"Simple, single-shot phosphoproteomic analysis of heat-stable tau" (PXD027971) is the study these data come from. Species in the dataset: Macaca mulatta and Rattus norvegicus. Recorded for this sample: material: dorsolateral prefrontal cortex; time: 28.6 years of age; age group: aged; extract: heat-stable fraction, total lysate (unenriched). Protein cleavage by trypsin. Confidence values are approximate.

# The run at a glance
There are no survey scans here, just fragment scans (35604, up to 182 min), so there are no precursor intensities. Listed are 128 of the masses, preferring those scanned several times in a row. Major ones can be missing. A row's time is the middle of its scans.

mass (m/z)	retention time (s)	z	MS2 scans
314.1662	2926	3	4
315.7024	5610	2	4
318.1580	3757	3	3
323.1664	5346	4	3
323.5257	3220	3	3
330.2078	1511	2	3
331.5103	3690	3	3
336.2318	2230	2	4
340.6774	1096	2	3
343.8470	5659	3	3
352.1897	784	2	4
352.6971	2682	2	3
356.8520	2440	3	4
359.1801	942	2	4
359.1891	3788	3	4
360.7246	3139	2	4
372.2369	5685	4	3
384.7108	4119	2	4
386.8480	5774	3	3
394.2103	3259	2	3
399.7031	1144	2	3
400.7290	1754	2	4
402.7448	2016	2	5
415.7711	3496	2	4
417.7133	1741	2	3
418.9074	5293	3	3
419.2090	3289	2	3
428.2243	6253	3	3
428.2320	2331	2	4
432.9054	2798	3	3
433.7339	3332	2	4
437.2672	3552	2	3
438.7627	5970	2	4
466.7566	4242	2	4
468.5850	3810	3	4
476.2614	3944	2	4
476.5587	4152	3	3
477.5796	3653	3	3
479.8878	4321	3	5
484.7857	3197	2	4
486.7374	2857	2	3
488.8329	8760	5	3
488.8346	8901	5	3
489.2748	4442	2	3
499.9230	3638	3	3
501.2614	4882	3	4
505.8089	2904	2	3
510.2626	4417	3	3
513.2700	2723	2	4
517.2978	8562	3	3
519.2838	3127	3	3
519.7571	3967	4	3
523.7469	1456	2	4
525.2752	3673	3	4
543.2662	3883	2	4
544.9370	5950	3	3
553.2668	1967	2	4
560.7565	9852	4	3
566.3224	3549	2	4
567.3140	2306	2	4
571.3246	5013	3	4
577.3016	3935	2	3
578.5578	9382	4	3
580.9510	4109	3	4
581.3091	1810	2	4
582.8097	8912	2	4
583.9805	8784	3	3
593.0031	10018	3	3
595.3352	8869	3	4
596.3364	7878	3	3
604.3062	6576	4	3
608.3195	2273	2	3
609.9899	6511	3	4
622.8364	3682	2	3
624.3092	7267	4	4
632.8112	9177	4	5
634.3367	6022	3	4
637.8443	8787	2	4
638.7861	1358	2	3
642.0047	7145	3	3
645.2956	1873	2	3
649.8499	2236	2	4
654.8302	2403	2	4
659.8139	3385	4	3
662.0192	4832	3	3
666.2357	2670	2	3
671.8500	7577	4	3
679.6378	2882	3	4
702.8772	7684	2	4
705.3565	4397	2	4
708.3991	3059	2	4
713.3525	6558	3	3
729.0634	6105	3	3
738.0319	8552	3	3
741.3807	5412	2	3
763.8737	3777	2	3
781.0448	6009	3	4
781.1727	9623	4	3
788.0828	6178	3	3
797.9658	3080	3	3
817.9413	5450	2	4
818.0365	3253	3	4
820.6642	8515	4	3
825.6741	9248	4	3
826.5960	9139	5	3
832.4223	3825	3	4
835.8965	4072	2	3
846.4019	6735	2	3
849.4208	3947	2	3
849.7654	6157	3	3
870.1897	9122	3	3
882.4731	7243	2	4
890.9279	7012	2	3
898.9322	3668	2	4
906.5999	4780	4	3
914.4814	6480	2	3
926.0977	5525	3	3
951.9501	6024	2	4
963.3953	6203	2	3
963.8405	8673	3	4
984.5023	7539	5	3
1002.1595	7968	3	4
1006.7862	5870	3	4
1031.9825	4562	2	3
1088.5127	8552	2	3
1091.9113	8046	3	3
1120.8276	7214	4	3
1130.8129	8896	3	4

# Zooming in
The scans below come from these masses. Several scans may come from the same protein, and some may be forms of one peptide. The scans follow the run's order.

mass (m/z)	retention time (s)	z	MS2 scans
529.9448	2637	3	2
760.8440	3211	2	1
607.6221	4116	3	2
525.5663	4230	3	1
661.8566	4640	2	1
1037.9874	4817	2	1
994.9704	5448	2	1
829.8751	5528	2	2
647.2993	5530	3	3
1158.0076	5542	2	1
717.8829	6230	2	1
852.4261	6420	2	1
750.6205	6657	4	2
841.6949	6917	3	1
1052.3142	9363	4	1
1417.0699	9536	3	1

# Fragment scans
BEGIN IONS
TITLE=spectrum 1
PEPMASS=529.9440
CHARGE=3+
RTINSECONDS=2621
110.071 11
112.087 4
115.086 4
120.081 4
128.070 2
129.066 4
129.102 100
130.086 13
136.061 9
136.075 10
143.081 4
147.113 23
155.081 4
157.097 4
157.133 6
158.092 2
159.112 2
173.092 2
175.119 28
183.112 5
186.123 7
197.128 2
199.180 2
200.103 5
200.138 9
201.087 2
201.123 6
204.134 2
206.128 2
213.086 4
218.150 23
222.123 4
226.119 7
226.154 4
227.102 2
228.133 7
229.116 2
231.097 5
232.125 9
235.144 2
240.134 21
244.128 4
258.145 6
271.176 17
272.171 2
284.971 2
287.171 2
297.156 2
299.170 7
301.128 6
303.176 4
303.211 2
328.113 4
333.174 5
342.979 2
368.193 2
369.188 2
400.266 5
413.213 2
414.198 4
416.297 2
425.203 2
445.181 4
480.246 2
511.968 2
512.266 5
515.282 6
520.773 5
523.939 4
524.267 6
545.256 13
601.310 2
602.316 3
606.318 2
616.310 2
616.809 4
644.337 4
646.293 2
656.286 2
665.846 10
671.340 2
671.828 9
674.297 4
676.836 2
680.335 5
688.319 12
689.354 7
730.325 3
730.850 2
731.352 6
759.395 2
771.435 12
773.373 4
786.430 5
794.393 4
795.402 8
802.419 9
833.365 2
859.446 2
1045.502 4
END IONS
Interpretation: AGVQSVGEKESPEAAK at M+1
P(correct): 0.90
Alternatives: none in contention
From: E3 ligase CCCH-type zinc finger domain-containing protein (EGK_13101, G7NPH6)
Explained peaks: 147.113 is y1, 218.150 is y2, 515.282 is y5, 258.145 is y5^2+, 602.316 is y6, 731.352 is y7, 859.446 is y8, 1045.502 is y10, 616.310 is y12^2+, 680.335 is y13^2+, 129.066 is b2, 228.133 is b3, 129.102 is y1-18, 130.086 is y1-17, 201.123 is y2-17, 271.176 is y3-18, 671.340 is y13-18^2+, 671.828 is y13-17^2+, 200.138 is a3, 226.119 is internal SVG-18, 244.128 is internal SVG, 616.809 is y12^2+ M+1

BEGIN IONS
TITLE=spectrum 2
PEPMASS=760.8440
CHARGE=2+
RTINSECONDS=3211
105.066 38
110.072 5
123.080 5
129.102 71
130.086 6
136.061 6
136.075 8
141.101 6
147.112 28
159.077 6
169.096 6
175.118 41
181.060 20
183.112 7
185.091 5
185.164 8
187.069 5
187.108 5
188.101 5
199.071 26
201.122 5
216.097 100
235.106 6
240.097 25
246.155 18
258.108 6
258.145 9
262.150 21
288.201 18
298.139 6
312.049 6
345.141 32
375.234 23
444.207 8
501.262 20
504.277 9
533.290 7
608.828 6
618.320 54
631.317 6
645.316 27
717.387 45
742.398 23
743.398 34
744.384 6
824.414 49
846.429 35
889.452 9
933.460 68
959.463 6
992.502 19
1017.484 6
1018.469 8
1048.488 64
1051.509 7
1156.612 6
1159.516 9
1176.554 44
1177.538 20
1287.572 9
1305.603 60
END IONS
Interpretation: SQEQDSEVNELSR
P(correct): 0.99
Alternatives: none in contention
From: E3 ligase CCCH-type zinc finger domain-containing protein (EGK_13101, G7NPH6)
Explained peaks: 175.118 is y1, 262.150 is y2, 375.234 is y3, 504.277 is y4, 618.320 is y5, 717.387 is y6, 846.429 is y7, 933.460 is y8, 1048.488 is y9, 1176.554 is y10, 216.097 is b2, 345.141 is b3, 1159.516 is y10-17, 1287.572 is y11-18, 199.071 is b2-17, 188.101 is a2, 183.112 is internal LS-18, 201.122 is internal LS, 240.097 is internal QE-18, 258.108 is internal QE, 444.207 is internal NELS

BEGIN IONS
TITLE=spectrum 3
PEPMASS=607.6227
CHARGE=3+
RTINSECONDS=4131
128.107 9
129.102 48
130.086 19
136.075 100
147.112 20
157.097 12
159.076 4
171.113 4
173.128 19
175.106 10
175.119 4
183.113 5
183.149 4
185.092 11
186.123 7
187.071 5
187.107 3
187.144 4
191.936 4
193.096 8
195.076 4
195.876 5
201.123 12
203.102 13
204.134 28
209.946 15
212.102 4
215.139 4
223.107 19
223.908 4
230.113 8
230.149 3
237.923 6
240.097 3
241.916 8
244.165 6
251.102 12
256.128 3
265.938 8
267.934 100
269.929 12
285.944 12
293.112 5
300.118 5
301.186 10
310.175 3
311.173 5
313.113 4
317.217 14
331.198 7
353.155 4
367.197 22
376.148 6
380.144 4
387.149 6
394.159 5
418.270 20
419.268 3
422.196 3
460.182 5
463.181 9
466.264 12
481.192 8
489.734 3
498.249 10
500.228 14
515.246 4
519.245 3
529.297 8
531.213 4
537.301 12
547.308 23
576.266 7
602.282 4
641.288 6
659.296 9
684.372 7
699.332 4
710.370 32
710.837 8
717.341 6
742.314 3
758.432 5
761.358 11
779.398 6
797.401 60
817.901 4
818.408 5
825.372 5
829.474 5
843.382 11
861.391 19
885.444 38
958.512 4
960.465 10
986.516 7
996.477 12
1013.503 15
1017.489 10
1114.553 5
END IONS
Interpretation: TTKSPSDSGYSYETIGK
P(correct): 0.99
Alternatives: none in contention
From: Microtubule-associated protein 1B (EGK_16567, G7MU92)
Explained peaks: 147.112 is y1, 204.134 is y2, 317.217 is y3, 418.270 is y4, 547.308 is y5, 710.370 is y6, 797.401 is y7, 960.465 is y8, 1017.489 is y9, 203.102 is b2, 331.198 is b3, 717.341 is b7, 861.391 is b9, 129.102 is y1-18, 130.086 is y1-17, 186.123 is y2-18, 187.107 is y2-17, 201.123 is y4-17^2+, 529.297 is y5-18, 779.398 is y7-18, 185.092 is b2-18, 157.097 is b3-18^2+, 498.249 is b5-17, 699.332 is b7-18, 843.382 is b9-18, 422.196 is b9-18^2+, 175.106 is a2, 171.113 is internal IG, 187.144 is internal TI-28, 215.139 is internal TI, 223.107 is internal YS-28, 230.149 is internal TK, 251.102 is internal YS, 293.112 is internal YE, 300.118 is internal PSD, 376.148 is internal YET-18, 380.144 is internal SYE, 387.149 is internal SPSD, 394.159 is internal YET, 481.192 is internal SYET, 136.075 is imm(Y)

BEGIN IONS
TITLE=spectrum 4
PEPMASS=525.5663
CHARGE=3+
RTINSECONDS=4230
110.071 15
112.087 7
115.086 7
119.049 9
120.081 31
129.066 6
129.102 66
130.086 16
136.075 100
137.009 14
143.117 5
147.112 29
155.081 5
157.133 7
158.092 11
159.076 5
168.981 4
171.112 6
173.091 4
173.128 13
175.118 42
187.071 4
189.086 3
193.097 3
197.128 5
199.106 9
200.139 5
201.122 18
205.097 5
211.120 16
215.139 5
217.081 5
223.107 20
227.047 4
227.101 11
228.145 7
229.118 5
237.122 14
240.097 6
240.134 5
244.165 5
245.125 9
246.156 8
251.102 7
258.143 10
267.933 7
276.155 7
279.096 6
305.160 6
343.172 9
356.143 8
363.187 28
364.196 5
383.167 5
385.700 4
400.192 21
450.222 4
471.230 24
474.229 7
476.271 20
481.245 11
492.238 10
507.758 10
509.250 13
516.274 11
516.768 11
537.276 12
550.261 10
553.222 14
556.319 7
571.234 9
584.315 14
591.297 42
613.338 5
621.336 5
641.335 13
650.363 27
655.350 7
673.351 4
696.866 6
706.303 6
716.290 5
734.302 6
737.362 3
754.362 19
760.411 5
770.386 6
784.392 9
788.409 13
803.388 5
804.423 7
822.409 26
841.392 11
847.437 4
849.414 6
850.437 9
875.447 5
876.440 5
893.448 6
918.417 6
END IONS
Interpretation: TPEEGGYSYDISEK
P(correct): 0.99
Alternatives: none in contention
From: Microtubule-associated protein 1B (EGK_16567, G7MU92)
Explained peaks: 147.112 is y1, 276.155 is y2, 363.187 is y3, 476.271 is y4, 591.297 is y5, 754.362 is y6, 841.392 is y7, 199.106 is b2, 571.234 is b6, 734.302 is b7, 129.102 is y1-18, 130.086 is y1-17, 258.143 is y2-18, 173.091 is y3-18^2+, 553.222 is b6-18, 716.290 is b7-18, 171.112 is a2, 706.303 is a7, 356.143 is internal PEE, 136.075 is imm(Y)
Likely interfering peptide: ARGDLGAFSR, charge 2, m/z 525.28; its peaks: 175.118 is y1, 228.145 is b2, 400.192 is b4, 537.276 is y5, 641.335 is b7, 650.363 is y6, 788.409 is b8, 822.409 is y8

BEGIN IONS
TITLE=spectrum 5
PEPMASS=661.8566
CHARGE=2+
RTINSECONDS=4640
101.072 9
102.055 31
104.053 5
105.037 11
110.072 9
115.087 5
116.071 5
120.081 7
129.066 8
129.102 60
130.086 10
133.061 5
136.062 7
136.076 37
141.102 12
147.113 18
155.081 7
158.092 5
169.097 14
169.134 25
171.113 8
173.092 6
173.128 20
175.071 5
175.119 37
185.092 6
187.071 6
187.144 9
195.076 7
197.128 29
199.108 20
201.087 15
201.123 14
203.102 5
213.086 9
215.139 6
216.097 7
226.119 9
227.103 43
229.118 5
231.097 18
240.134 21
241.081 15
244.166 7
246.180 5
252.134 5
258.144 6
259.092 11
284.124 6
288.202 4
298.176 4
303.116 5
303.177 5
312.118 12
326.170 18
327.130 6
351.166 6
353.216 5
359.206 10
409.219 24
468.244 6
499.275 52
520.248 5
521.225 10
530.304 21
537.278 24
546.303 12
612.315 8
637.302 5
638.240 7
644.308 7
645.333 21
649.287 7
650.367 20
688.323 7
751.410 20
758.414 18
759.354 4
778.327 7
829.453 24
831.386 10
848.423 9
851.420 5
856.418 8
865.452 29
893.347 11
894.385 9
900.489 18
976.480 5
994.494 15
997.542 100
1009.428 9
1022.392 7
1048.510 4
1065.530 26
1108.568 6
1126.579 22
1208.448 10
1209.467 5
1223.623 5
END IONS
Interpretation: VPEPAALDQVQR
P(correct): 0.99
Alternatives: none in contention
From: NAC alpha domain containing (NACAD, A0A1D5RG26)
Explained peaks: 175.119 is y1, 303.177 is y2, 530.304 is y4, 645.333 is y5, 758.414 is y6, 829.453 is y7, 900.489 is y8, 997.542 is y9, 499.275 is y9^2+, 1126.579 is y10, 197.128 is b2, 326.170 is b3, 158.092 is y1-17, 1108.568 is y10-18, 169.134 is a2, 298.176 is a3, 240.134 is internal PAA, 353.216 is internal PAAL, 468.244 is internal PAALD, 101.072 is imm(Q), 102.055 is imm(E)

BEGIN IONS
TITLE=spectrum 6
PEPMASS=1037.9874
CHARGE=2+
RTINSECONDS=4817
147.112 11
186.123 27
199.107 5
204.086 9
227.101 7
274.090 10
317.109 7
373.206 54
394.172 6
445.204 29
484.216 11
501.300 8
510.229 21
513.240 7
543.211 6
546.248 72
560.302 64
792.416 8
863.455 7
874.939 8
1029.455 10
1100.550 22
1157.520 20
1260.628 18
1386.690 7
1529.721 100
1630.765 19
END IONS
Interpretation: DSGGKTPGDFSYAYQKPEK
P(correct): 0.99
Alternatives: none in contention
From: Microtubule-associated protein 1B (EGK_16567, G7MU92)
Explained peaks: 147.112 is y1, 373.206 is y3, 501.300 is y4, 792.416 is y6, 863.455 is y7, 1260.628 is y10, 1529.721 is y13, 1630.765 is y14, 317.109 is b4, 445.204 is b5, 546.248 is b6, 186.123 is internal GK, 199.107 is internal TP, 227.101 is internal PE

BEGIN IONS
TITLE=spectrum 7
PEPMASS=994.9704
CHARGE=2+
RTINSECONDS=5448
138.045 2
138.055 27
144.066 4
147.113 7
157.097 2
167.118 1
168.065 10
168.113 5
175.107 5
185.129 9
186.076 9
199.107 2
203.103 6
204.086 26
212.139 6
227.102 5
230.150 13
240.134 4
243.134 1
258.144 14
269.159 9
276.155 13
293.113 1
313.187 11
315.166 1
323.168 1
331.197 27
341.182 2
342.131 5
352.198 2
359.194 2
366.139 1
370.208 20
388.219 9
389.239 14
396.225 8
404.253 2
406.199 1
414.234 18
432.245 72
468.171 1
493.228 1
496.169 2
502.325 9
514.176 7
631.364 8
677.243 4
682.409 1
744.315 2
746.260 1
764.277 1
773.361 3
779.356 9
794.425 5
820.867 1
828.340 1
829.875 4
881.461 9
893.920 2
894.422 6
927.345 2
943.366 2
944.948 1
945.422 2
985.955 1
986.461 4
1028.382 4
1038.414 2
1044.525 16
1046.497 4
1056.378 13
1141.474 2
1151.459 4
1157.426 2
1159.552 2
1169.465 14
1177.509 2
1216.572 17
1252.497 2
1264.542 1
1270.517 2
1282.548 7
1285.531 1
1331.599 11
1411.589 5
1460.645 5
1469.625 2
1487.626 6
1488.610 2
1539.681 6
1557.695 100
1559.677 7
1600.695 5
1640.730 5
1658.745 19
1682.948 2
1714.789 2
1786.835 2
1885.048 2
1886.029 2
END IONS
Interpretation: TTKTPEDGDYSYEIIEK
P(correct): 0.99
Alternatives: none in contention
From: Microtubule-associated protein 1B (EGK_16567, G7MU92)
Explained peaks: 147.113 is y1, 276.155 is y2, 389.239 is y3, 502.325 is y4, 631.364 is y5, 794.425 is y6, 881.461 is y7, 1044.525 is y8, 1159.552 is y9, 1216.572 is y10, 1331.599 is y11, 1460.645 is y12, 1557.695 is y13, 779.356 is y13^2+, 1658.745 is y14, 829.875 is y14^2+, 1786.835 is y15, 893.920 is y15^2+, 203.103 is b2, 331.197 is b3, 432.245 is b4, 773.361 is b7, 945.422 is b9, 1487.626 is b13, 744.315 is b13^2+, 1600.695 is b14, 258.144 is y2-18, 1539.681 is y13-18, 1640.730 is y14-18, 820.867 is y14-18^2+, 313.187 is b3-18, 414.234 is b4-18, 1177.509 is b11-18, 175.107 is a2, 404.253 is a4, 986.461 is precursor-17^2+, 199.107 is internal TP, 212.139 is internal TK-18, 227.102 is internal PE, 230.150 is internal TK, 243.134 is internal EI, 293.113 is internal YE, 342.131 is internal PED, 406.199 is internal YEI, 493.228 is internal SYEI, 514.176 is internal PEDGD, 677.243 is internal PEDGDY

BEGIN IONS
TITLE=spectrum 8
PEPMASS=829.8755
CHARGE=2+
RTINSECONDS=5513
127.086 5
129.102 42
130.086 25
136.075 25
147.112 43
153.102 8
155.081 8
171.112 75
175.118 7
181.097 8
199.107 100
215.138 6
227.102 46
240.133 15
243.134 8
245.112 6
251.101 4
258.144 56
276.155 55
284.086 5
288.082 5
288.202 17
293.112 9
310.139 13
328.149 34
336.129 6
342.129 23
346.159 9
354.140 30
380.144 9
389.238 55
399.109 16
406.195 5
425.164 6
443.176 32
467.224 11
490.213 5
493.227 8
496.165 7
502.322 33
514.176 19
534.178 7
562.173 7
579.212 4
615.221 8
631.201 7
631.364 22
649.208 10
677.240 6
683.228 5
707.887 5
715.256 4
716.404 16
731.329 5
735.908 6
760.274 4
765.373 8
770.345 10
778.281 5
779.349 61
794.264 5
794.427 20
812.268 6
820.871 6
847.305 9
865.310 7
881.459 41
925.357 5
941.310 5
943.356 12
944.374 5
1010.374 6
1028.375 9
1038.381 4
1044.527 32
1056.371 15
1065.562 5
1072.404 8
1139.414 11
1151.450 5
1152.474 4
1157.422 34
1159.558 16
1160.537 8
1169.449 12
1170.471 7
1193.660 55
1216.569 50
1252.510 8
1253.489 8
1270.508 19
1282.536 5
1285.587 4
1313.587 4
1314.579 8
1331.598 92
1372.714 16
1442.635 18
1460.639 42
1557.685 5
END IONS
Against scan 7, the neutral mass is about 330.19 Da lighter. Recurring here: scan 7's y7, y8, y9, y10, y11, y12, y13 and y13^2+. Moved by the same mass: scan 7's b7 to 443.176 (b4 here), b9 to 615.221 (b6 here), b13 to 1157.422 (b10 here), b14 to 1270.508 (b11 here).
Interpretation: TPEDGDYSYEIIEK
P(correct): 0.99
Alternatives: none in contention
From: Microtubule-associated protein 1B (EGK_16567, G7MU92)
Explained peaks: 147.112 is y1, 276.155 is y2, 389.238 is y3, 502.322 is y4, 631.364 is y5, 794.427 is y6, 881.459 is y7, 1044.527 is y8, 1159.558 is y9, 1216.569 is y10, 1331.598 is y11, 1460.639 is y12, 1557.685 is y13, 779.349 is y13^2+, 199.107 is b2, 328.149 is b3, 443.176 is b4, 615.221 is b6, 778.281 is b7, 1028.375 is b9, 1157.422 is b10, 1270.508 is b11, 129.102 is y1-18, 130.086 is y1-17, 258.144 is y2-18, 1313.587 is y11-18, 1314.579 is y11-17, 1442.635 is y12-18, 770.345 is y13-18^2+, 181.097 is b2-18, 310.139 is b3-18, 425.164 is b4-18, 760.274 is b7-18, 847.305 is b8-18, 1010.374 is b9-18, 1139.414 is b10-18, 171.112 is a2, 820.871 is precursor-18^2+, 215.138 is internal EI-28, 227.102 is internal PE, 243.134 is internal EI, 251.101 is internal YS, 288.082 is internal DGD, 293.112 is internal YE, 342.129 is internal PED, 380.144 is internal SYE, 406.195 is internal YEI, 493.227 is internal SYEI, 514.176 is internal PEDGD, 677.240 is internal PEDGDY, 136.075 is imm(Y)

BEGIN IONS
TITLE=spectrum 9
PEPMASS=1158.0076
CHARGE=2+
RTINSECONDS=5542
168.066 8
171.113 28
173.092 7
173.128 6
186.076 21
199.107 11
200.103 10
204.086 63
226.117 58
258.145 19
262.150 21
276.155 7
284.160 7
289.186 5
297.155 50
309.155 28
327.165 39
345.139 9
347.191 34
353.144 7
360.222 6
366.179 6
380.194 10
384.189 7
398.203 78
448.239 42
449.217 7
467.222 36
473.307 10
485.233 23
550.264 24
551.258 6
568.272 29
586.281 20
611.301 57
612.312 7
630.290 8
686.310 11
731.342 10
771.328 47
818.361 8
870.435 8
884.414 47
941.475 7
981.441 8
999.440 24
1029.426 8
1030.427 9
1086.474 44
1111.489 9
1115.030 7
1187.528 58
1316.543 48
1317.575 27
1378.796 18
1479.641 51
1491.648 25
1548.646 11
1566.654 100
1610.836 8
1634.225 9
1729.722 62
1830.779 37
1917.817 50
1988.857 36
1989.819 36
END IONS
Interpretation: TPQASTYSYETSDLC(cam)YTAEK
P(correct): 0.99
Alternatives: none in contention
From: Microtubule-associated protein 1B (EGK_16567, G7MU92)
Explained peaks: 276.155 is y2, 347.191 is y3, 448.239 is y4, 611.301 is y5, 771.328 is y6, 884.414 is y7, 1086.474 is y9, 1187.528 is y10, 1566.654 is y13, 1729.722 is y14, 1830.779 is y15, 1917.817 is y16, 199.107 is b2, 327.165 is b3, 398.203 is b4, 485.233 is b5, 586.281 is b6, 999.440 is b9, 258.145 is y2-18, 1548.646 is y13-18, 309.155 is b3-18, 380.194 is b4-18, 467.222 is b5-18, 568.272 is b6-18, 818.361 is b8-18, 171.113 is a2, 173.092 is internal TA, 200.103 is internal QA, 226.117 is internal PQ, 297.155 is internal PQA, 384.189 is internal PQAS

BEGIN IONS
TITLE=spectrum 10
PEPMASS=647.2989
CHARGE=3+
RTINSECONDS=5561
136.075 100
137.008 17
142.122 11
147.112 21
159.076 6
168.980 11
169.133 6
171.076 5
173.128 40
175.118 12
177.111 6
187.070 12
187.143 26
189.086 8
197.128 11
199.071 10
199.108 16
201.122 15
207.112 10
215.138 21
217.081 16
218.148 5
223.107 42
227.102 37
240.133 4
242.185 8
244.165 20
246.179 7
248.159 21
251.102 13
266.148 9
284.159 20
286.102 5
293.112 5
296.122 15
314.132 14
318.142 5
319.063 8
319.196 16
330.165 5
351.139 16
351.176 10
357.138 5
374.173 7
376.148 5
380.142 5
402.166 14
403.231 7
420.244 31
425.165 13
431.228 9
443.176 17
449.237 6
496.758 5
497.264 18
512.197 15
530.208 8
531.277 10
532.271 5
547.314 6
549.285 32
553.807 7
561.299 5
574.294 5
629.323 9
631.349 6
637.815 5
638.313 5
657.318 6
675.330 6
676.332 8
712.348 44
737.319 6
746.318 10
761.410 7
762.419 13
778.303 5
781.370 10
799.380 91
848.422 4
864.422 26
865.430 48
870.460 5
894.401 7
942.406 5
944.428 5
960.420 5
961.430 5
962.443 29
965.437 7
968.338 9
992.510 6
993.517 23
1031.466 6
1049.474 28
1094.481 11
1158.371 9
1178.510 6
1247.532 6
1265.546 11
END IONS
Interpretation: ITSFPESESYSYETATK
P(correct): 0.99
Alternatives: none in contention
From: Microtubule-associated protein 1B (EGK_16567, G7MU92)
Explained peaks: 147.112 is y1, 248.159 is y2, 319.196 is y3, 420.244 is y4, 549.285 is y5, 712.348 is y6, 799.380 is y7, 962.443 is y8, 1049.474 is y9, 1178.510 is y10, 1265.546 is y11, 746.318 is y13^2+, 215.138 is b2, 449.237 is b4, 675.330 is b6, 531.277 is y5-18, 781.370 is y7-18, 944.428 is y8-18, 1031.466 is y9-18, 1247.532 is y11-18, 737.319 is y13-18^2+, 197.128 is b2-18, 284.159 is b3-18, 431.228 is b4-18, 657.318 is b6-18, 960.420 is b9-18, 187.143 is a2, 171.076 is internal TS-18, 189.086 is internal TS, 199.071 is internal ES-18, 199.108 is internal PE-28, 217.081 is internal ES, 223.107 is internal SY-28, 227.102 is internal PE, 251.102 is internal SY, 293.112 is internal YE, 296.122 is internal PES-18, 314.132 is internal PES, 380.142 is internal ESY, 443.176 is internal PESE, 530.208 is internal PESES, 136.075 is imm(Y), 961.430 is b9-18 M+1

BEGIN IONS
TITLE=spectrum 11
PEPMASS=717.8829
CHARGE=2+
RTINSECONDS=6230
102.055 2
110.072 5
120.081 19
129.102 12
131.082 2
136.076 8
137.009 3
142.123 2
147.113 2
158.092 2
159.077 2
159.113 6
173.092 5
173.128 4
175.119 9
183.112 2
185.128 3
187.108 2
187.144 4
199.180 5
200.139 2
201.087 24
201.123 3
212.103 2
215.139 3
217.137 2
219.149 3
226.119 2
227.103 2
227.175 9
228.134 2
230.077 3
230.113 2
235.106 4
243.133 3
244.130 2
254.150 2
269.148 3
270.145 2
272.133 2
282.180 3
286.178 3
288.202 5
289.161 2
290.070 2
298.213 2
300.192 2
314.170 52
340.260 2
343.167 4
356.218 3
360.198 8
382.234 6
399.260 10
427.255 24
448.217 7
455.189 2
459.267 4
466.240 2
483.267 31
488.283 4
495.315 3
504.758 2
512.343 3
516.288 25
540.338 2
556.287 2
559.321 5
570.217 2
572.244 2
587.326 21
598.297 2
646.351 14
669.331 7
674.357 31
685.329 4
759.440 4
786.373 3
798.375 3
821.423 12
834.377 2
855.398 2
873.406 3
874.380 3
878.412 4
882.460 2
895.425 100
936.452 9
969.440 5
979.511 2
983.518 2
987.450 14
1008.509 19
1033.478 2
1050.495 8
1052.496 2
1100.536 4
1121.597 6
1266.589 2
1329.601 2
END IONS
Interpretation: AELLLPEADGPGPR
P(correct): 0.99
Alternatives: none in contention
From: NAC alpha domain containing (NACAD, A0A1D5RG26)
Explained peaks: 175.119 is y1, 483.267 is y5, 598.297 is y6, 669.331 is y7, 798.375 is y8, 895.425 is y9, 448.217 is y9^2+, 1008.509 is y10, 504.758 is y10^2+, 1121.597 is y11, 201.087 is b2, 314.170 is b3, 427.255 is b4, 540.338 is b5, 158.092 is y1-17, 466.240 is y5-17, 173.092 is a2, 286.178 is a3, 399.260 is a4, 512.343 is a5, 199.180 is internal LL-28, 212.103 is internal GPG, 227.103 is internal PE, 227.175 is internal LL, 243.133 is internal EL, 340.260 is internal LLL, 356.218 is internal ELL, 102.055 is imm(E)
Likely interfering peptide: LTGFHETSNINDFSAGVANR, charge 3, m/z 717.34; its peaks: 215.139 is b2, 289.161 is y2, 360.198 is y3, 459.267 is y4, 516.288 is y5, 556.287 is b5, 587.326 is y6, 674.357 is y7, 685.329 is b6, 786.373 is b7, 821.423 is y8, 873.406 is b8, 936.452 is y9, 987.450 is b9, 1050.495 is y10, 1100.536 is b10, 1329.601 is b12

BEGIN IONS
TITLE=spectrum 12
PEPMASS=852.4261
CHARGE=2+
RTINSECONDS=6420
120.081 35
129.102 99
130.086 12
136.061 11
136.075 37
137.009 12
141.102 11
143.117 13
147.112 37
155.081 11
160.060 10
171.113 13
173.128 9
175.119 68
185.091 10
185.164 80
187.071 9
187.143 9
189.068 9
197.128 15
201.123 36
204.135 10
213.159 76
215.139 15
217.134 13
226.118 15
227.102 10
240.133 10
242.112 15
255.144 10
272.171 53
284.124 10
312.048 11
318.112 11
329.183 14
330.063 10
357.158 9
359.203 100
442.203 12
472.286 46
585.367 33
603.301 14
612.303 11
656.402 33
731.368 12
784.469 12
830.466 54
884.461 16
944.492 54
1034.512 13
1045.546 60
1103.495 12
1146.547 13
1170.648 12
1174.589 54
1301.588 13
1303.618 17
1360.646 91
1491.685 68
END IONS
Interpretation: IVMGEETC(cam)QALLSPR
P(correct): 0.99
Alternatives: none in contention
From: NAC alpha domain containing (NACAD, A0A1D5RG26)
Explained peaks: 175.119 is y1, 272.171 is y2, 359.203 is y3, 472.286 is y4, 585.367 is y5, 656.402 is y6, 784.469 is y7, 944.492 is y8, 1045.546 is y9, 1174.589 is y10, 1303.618 is y11, 1360.646 is y12, 1491.685 is y13, 213.159 is b2, 255.144 is y2-17, 185.164 is a2, 173.128 is internal LS-28, 185.091 is internal SP, 187.071 is internal GE, 189.068 is internal MG, 201.123 is internal LS, 318.112 is internal MGE

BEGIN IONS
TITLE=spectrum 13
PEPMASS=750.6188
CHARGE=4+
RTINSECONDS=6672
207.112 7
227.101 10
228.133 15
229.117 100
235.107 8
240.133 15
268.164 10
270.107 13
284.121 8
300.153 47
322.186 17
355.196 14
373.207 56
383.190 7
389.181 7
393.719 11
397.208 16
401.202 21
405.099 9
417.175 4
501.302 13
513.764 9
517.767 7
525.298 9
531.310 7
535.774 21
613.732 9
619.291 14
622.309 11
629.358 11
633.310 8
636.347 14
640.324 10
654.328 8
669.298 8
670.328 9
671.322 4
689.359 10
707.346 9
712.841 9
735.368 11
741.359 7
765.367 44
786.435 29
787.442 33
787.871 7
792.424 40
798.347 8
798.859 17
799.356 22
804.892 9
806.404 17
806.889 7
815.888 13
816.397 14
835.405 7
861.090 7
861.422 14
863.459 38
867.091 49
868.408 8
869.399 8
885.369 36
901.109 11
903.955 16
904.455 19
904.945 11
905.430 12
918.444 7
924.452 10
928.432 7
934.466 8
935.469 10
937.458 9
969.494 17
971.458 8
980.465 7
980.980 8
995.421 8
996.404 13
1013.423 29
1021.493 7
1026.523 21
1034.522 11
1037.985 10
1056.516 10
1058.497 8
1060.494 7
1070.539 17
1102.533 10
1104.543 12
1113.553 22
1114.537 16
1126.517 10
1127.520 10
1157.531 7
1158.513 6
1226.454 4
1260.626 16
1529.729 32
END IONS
Compared with scan 6, the neutral mass is about 924.49 Da heavier. Shared peaks include that scan's y3, y4, y6, y7, y10 and y13.
Interpretation: DLATPGLEKDSGGKTPGDFSYAYQKPEK
P(correct): 0.99
Alternatives: none in contention
From: Microtubule-associated protein 1B (EGK_16567, G7MU92)
Explained peaks: 373.207 is y3, 501.302 is y4, 629.358 is y5, 792.424 is y6, 863.459 is y7, 1026.523 is y8, 513.764 is y8^2+, 1113.553 is y9, 1260.626 is y10, 1529.729 is y13, 765.367 is y13^2+, 815.888 is y14^2+, 980.465 is y18^2+, 1037.985 is y19^2+, 867.091 is y24^3+, 924.452 is y26^3+, 229.117 is b2, 300.153 is b3, 401.202 is b4, 355.196 is y3-18, 806.889 is y14-18^2+, 971.458 is y18-18^2+, 383.190 is b4-18, 861.422 is b18-18^2+, 1060.494 is b21-17^2+, 207.112 is internal FS-28, 227.101 is internal PE, 235.107 is internal FS, 268.164 is internal PGL, 270.107 is internal PGD, 397.208 is internal PGLE, 417.175 is internal PGDF, 525.298 is internal PGLEK, 640.324 is internal PGLEKD, 816.397 is y14^2+ M+1

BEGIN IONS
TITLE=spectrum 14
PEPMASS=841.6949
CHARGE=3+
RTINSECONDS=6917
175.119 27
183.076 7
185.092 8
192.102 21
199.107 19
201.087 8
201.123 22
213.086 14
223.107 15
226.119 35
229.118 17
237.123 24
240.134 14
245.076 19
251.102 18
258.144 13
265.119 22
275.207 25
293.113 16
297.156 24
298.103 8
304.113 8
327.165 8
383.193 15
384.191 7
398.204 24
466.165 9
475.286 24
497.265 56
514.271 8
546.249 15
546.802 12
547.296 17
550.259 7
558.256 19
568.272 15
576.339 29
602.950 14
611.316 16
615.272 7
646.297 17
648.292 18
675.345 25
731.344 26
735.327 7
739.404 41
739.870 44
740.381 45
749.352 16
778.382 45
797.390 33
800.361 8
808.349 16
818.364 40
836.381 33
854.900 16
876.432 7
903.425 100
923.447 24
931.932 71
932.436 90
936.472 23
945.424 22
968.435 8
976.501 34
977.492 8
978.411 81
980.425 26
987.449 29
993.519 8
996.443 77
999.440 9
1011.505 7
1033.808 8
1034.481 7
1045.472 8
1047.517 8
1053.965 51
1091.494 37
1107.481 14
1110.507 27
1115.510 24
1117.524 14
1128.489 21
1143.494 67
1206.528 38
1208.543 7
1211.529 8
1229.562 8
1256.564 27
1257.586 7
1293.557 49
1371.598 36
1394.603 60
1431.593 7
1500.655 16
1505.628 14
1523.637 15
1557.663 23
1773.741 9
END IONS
Against scan 9, this peptide measures about 208.06 Da heavier. The peaks in common include that scan's b2, b3, b4 and b9.
Interpretation: TPQASTYSYETS(ph)DLC(cam)YTAEKK
P(correct): 0.70
Alternatives: TPQASTYSYET(ph)SDLC(cam)YTAEKK (0.15); TPQASTYSY(ph)ETSDLC(cam)YTAEKK (0.10)
The doubt is over which residue is modified.
From: Microtubule-associated protein 1B (EGK_16567, G7MU92)
Explained peaks (first sequence): 275.207 is y2, 475.286 is y4, 576.339 is y5, 739.404 is y6, 1211.529 is y20^2+, 199.107 is b2, 327.165 is b3, 398.204 is b4, 749.352 is b7, 836.381 is b8, 999.440 is b9, 1128.489 is b10, 1110.507 is y9-17, 568.272 is b6-18, 731.344 is b7-18, 818.364 is b8-18
Likely interfering peptide: YTEERESTFLDEGPDDEQEVPPREHTTR, charge 4, m/z 841.38; its peaks: 175.119 is y1, 265.119 is b2, 514.271 is y4, 808.349 is b6, 993.519 is y8, 1143.494 is b9, 1500.655 is b12

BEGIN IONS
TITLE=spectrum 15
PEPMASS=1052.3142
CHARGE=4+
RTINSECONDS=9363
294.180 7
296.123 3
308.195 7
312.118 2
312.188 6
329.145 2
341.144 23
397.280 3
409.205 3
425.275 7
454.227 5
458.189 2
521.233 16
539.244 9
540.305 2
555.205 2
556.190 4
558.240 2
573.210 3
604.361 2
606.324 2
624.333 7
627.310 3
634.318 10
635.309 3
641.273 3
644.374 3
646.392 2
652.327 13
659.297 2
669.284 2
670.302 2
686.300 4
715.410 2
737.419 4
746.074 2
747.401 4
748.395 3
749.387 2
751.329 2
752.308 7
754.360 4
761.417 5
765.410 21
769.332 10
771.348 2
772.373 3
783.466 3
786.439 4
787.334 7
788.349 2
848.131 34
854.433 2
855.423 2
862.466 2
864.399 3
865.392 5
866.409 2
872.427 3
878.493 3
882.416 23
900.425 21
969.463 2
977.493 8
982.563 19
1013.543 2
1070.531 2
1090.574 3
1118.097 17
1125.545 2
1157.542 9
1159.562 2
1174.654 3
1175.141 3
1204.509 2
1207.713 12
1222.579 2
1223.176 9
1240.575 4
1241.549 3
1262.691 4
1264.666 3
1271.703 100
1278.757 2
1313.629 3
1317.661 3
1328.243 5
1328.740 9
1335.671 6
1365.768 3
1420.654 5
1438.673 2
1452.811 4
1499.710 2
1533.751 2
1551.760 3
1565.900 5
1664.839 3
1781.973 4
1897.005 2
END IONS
Interpretation: QAEEDLTLPQDPTIIPPLPLQDTDLSSAPKPVAAATTVPR
P(correct): 0.99
Alternatives: none in contention
From: NAC alpha domain containing (NACAD, A0A1D5RG26)
Explained peaks: 644.374 is y6, 715.410 is y7, 786.439 is y8, 982.563 is y10, 1207.713 is y12, 604.361 is y12^2+, 1278.757 is y13, 1365.768 is y14, 1452.811 is y15, 1565.900 is y16, 783.466 is y16^2+, 1781.973 is y18, 1897.005 is y19, 1118.097 is y22^2+, 1174.654 is y23^2+, 1223.176 is y24^2+, 1271.703 is y25^2+, 848.131 is y25^3+, 1328.243 is y26^2+, 329.145 is b3, 458.189 is b4, 573.210 is b5, 686.300 is b6, 787.334 is b7, 900.425 is b8, 1125.545 is b10, 1240.575 is b11, 1438.673 is b13, 1551.760 is b14, 1664.839 is b15, 1262.691 is y25-18^2+, 312.118 is b3-17, 555.205 is b5-18, 556.190 is b5-17, 669.284 is b6-17, 769.332 is b7-18, 882.416 is b8-18, 1222.579 is b11-18, 1420.654 is b13-18, 1533.751 is b14-18, 308.195 is internal IPP, 341.144 is internal PQD, 425.275 is internal LTLP, 454.227 is internal LPQD, 539.244 is internal PQDPT, 646.392 is internal PPLPLQ, 652.327 is internal PQDPTI, 670.302 is internal PLQDTD, 1328.740 is y26^2+ M+1

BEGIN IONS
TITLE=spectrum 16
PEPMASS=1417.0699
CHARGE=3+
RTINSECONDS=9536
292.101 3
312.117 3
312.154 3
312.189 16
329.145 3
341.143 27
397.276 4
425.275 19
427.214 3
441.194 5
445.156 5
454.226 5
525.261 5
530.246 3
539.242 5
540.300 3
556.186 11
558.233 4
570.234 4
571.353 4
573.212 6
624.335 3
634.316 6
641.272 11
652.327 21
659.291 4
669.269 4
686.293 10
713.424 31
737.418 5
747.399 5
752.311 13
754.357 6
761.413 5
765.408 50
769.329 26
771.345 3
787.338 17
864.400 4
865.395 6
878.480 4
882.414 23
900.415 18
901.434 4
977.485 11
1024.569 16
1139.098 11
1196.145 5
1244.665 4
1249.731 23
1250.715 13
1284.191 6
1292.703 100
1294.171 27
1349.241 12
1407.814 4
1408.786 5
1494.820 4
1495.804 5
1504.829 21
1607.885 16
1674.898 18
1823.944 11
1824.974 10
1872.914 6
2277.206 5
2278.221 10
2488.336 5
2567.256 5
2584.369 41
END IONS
Interpretation: QAEEDLTLPQDPTIIPPLPLQDTDLSSAPKPVDAASLVPR at M+1
P(correct): 0.90
Alternatives: none in contention
From: NAC alpha domain containing (NACAD, A0A1D5RG26)
Explained peaks: 571.353 is y5, 713.424 is y7, 1024.569 is y10, 1249.731 is y12, 1407.814 is y14, 1494.820 is y15, 1607.885 is y16, 1823.944 is y18, 2277.206 is y22, 1139.098 is y22^2+, 2584.369 is y25, 1292.703 is y25^2+, 1349.241 is y26^2+, 1504.829 is y29^2+, 1674.898 is y32^2+, 329.145 is b3, 573.212 is b5, 686.293 is b6, 787.338 is b7, 900.415 is b8, 1284.191 is y25-17^2+, 1495.804 is y29-18^2+, 312.117 is b3-17, 556.186 is b5-17, 669.269 is b6-17, 769.329 is b7-18, 882.414 is b8-18, 312.154 is internal PVD, 312.189 is internal TLP, 341.143 is internal PQD, 425.275 is internal LTLP, 427.214 is internal DPTI, 445.156 is internal AEED, 454.226 is internal LPQD, 539.242 is internal PQDPT, 652.327 is internal PQDPTI, 2278.221 is y22 M+1

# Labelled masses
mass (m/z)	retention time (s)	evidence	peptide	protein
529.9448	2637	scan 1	AGVQSVGEKESPEAAK at M+1	E3 ligase CCCH-type zinc finger domain-containing protein (G7NPH6)
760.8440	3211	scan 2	SQEQDSEVNELSR	E3 ligase CCCH-type zinc finger domain-containing protein (G7NPH6)
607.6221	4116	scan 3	TTKSPSDSGYSYETIGK	Microtubule-associated protein 1B (G7MU92)
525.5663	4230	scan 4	TPEEGGYSYDISEK	Microtubule-associated protein 1B (G7MU92)
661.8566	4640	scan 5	VPEPAALDQVQR	NACAD
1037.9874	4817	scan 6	DSGGKTPGDFSYAYQKPEK	Microtubule-associated protein 1B (G7MU92)
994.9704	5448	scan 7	TTKTPEDGDYSYEIIEK	Microtubule-associated protein 1B (G7MU92)
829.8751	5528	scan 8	TPEDGDYSYEIIEK	Microtubule-associated protein 1B (G7MU92)
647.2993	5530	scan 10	ITSFPESESYSYETATK	Microtubule-associated protein 1B (G7MU92)
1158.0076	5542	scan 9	TPQASTYSYETSDLC(cam)YTAEK	Microtubule-associated protein 1B (G7MU92)
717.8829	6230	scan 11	AELLLPEADGPGPR	NACAD
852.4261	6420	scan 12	IVMGEETC(cam)QALLSPR	NACAD
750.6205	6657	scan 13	DLATPGLEKDSGGKTPGDFSYAYQKPEK	Microtubule-associated protein 1B (G7MU92)
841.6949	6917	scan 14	TPQASTYSYETS(ph)DLC(cam)YTAEKK (site uncertain)	Microtubule-associated protein 1B (G7MU92)
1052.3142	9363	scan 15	QAEEDLTLPQDPTIIPPLPLQDTDLSSAPKPVAAATTVPR	NACAD
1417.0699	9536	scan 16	QAEEDLTLPQDPTIIPPLPLQDTDLSSAPKPVDAASLVPR at M+1	NACAD

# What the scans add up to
- Scans 1 and 2: 2 peptides of E3 ligase CCCH-type zinc finger domain-containing protein (EGK_13101, G7NPH6). These scans cover residues 77-89 and 168-183 of its 976 residues.
- Scans 3, 4, 6, 7, 8, 9, 10, 13 and 14: 9 peptides of Microtubule-associated protein 1B (EGK_16567, G7MU92). These scans cover residues 1850-1877, 1912-1945, 1949-1962, 2014-2030 and 2051-2071 of its 2468 residues.
- Scans 5, 11, 12, 15 and 16: 5 peptides of NAC alpha domain containing (NACAD, A0A1D5RG26). These scans cover residues 8-21, 119-133, 708-787 and 1028-1039 of its 1623 residues.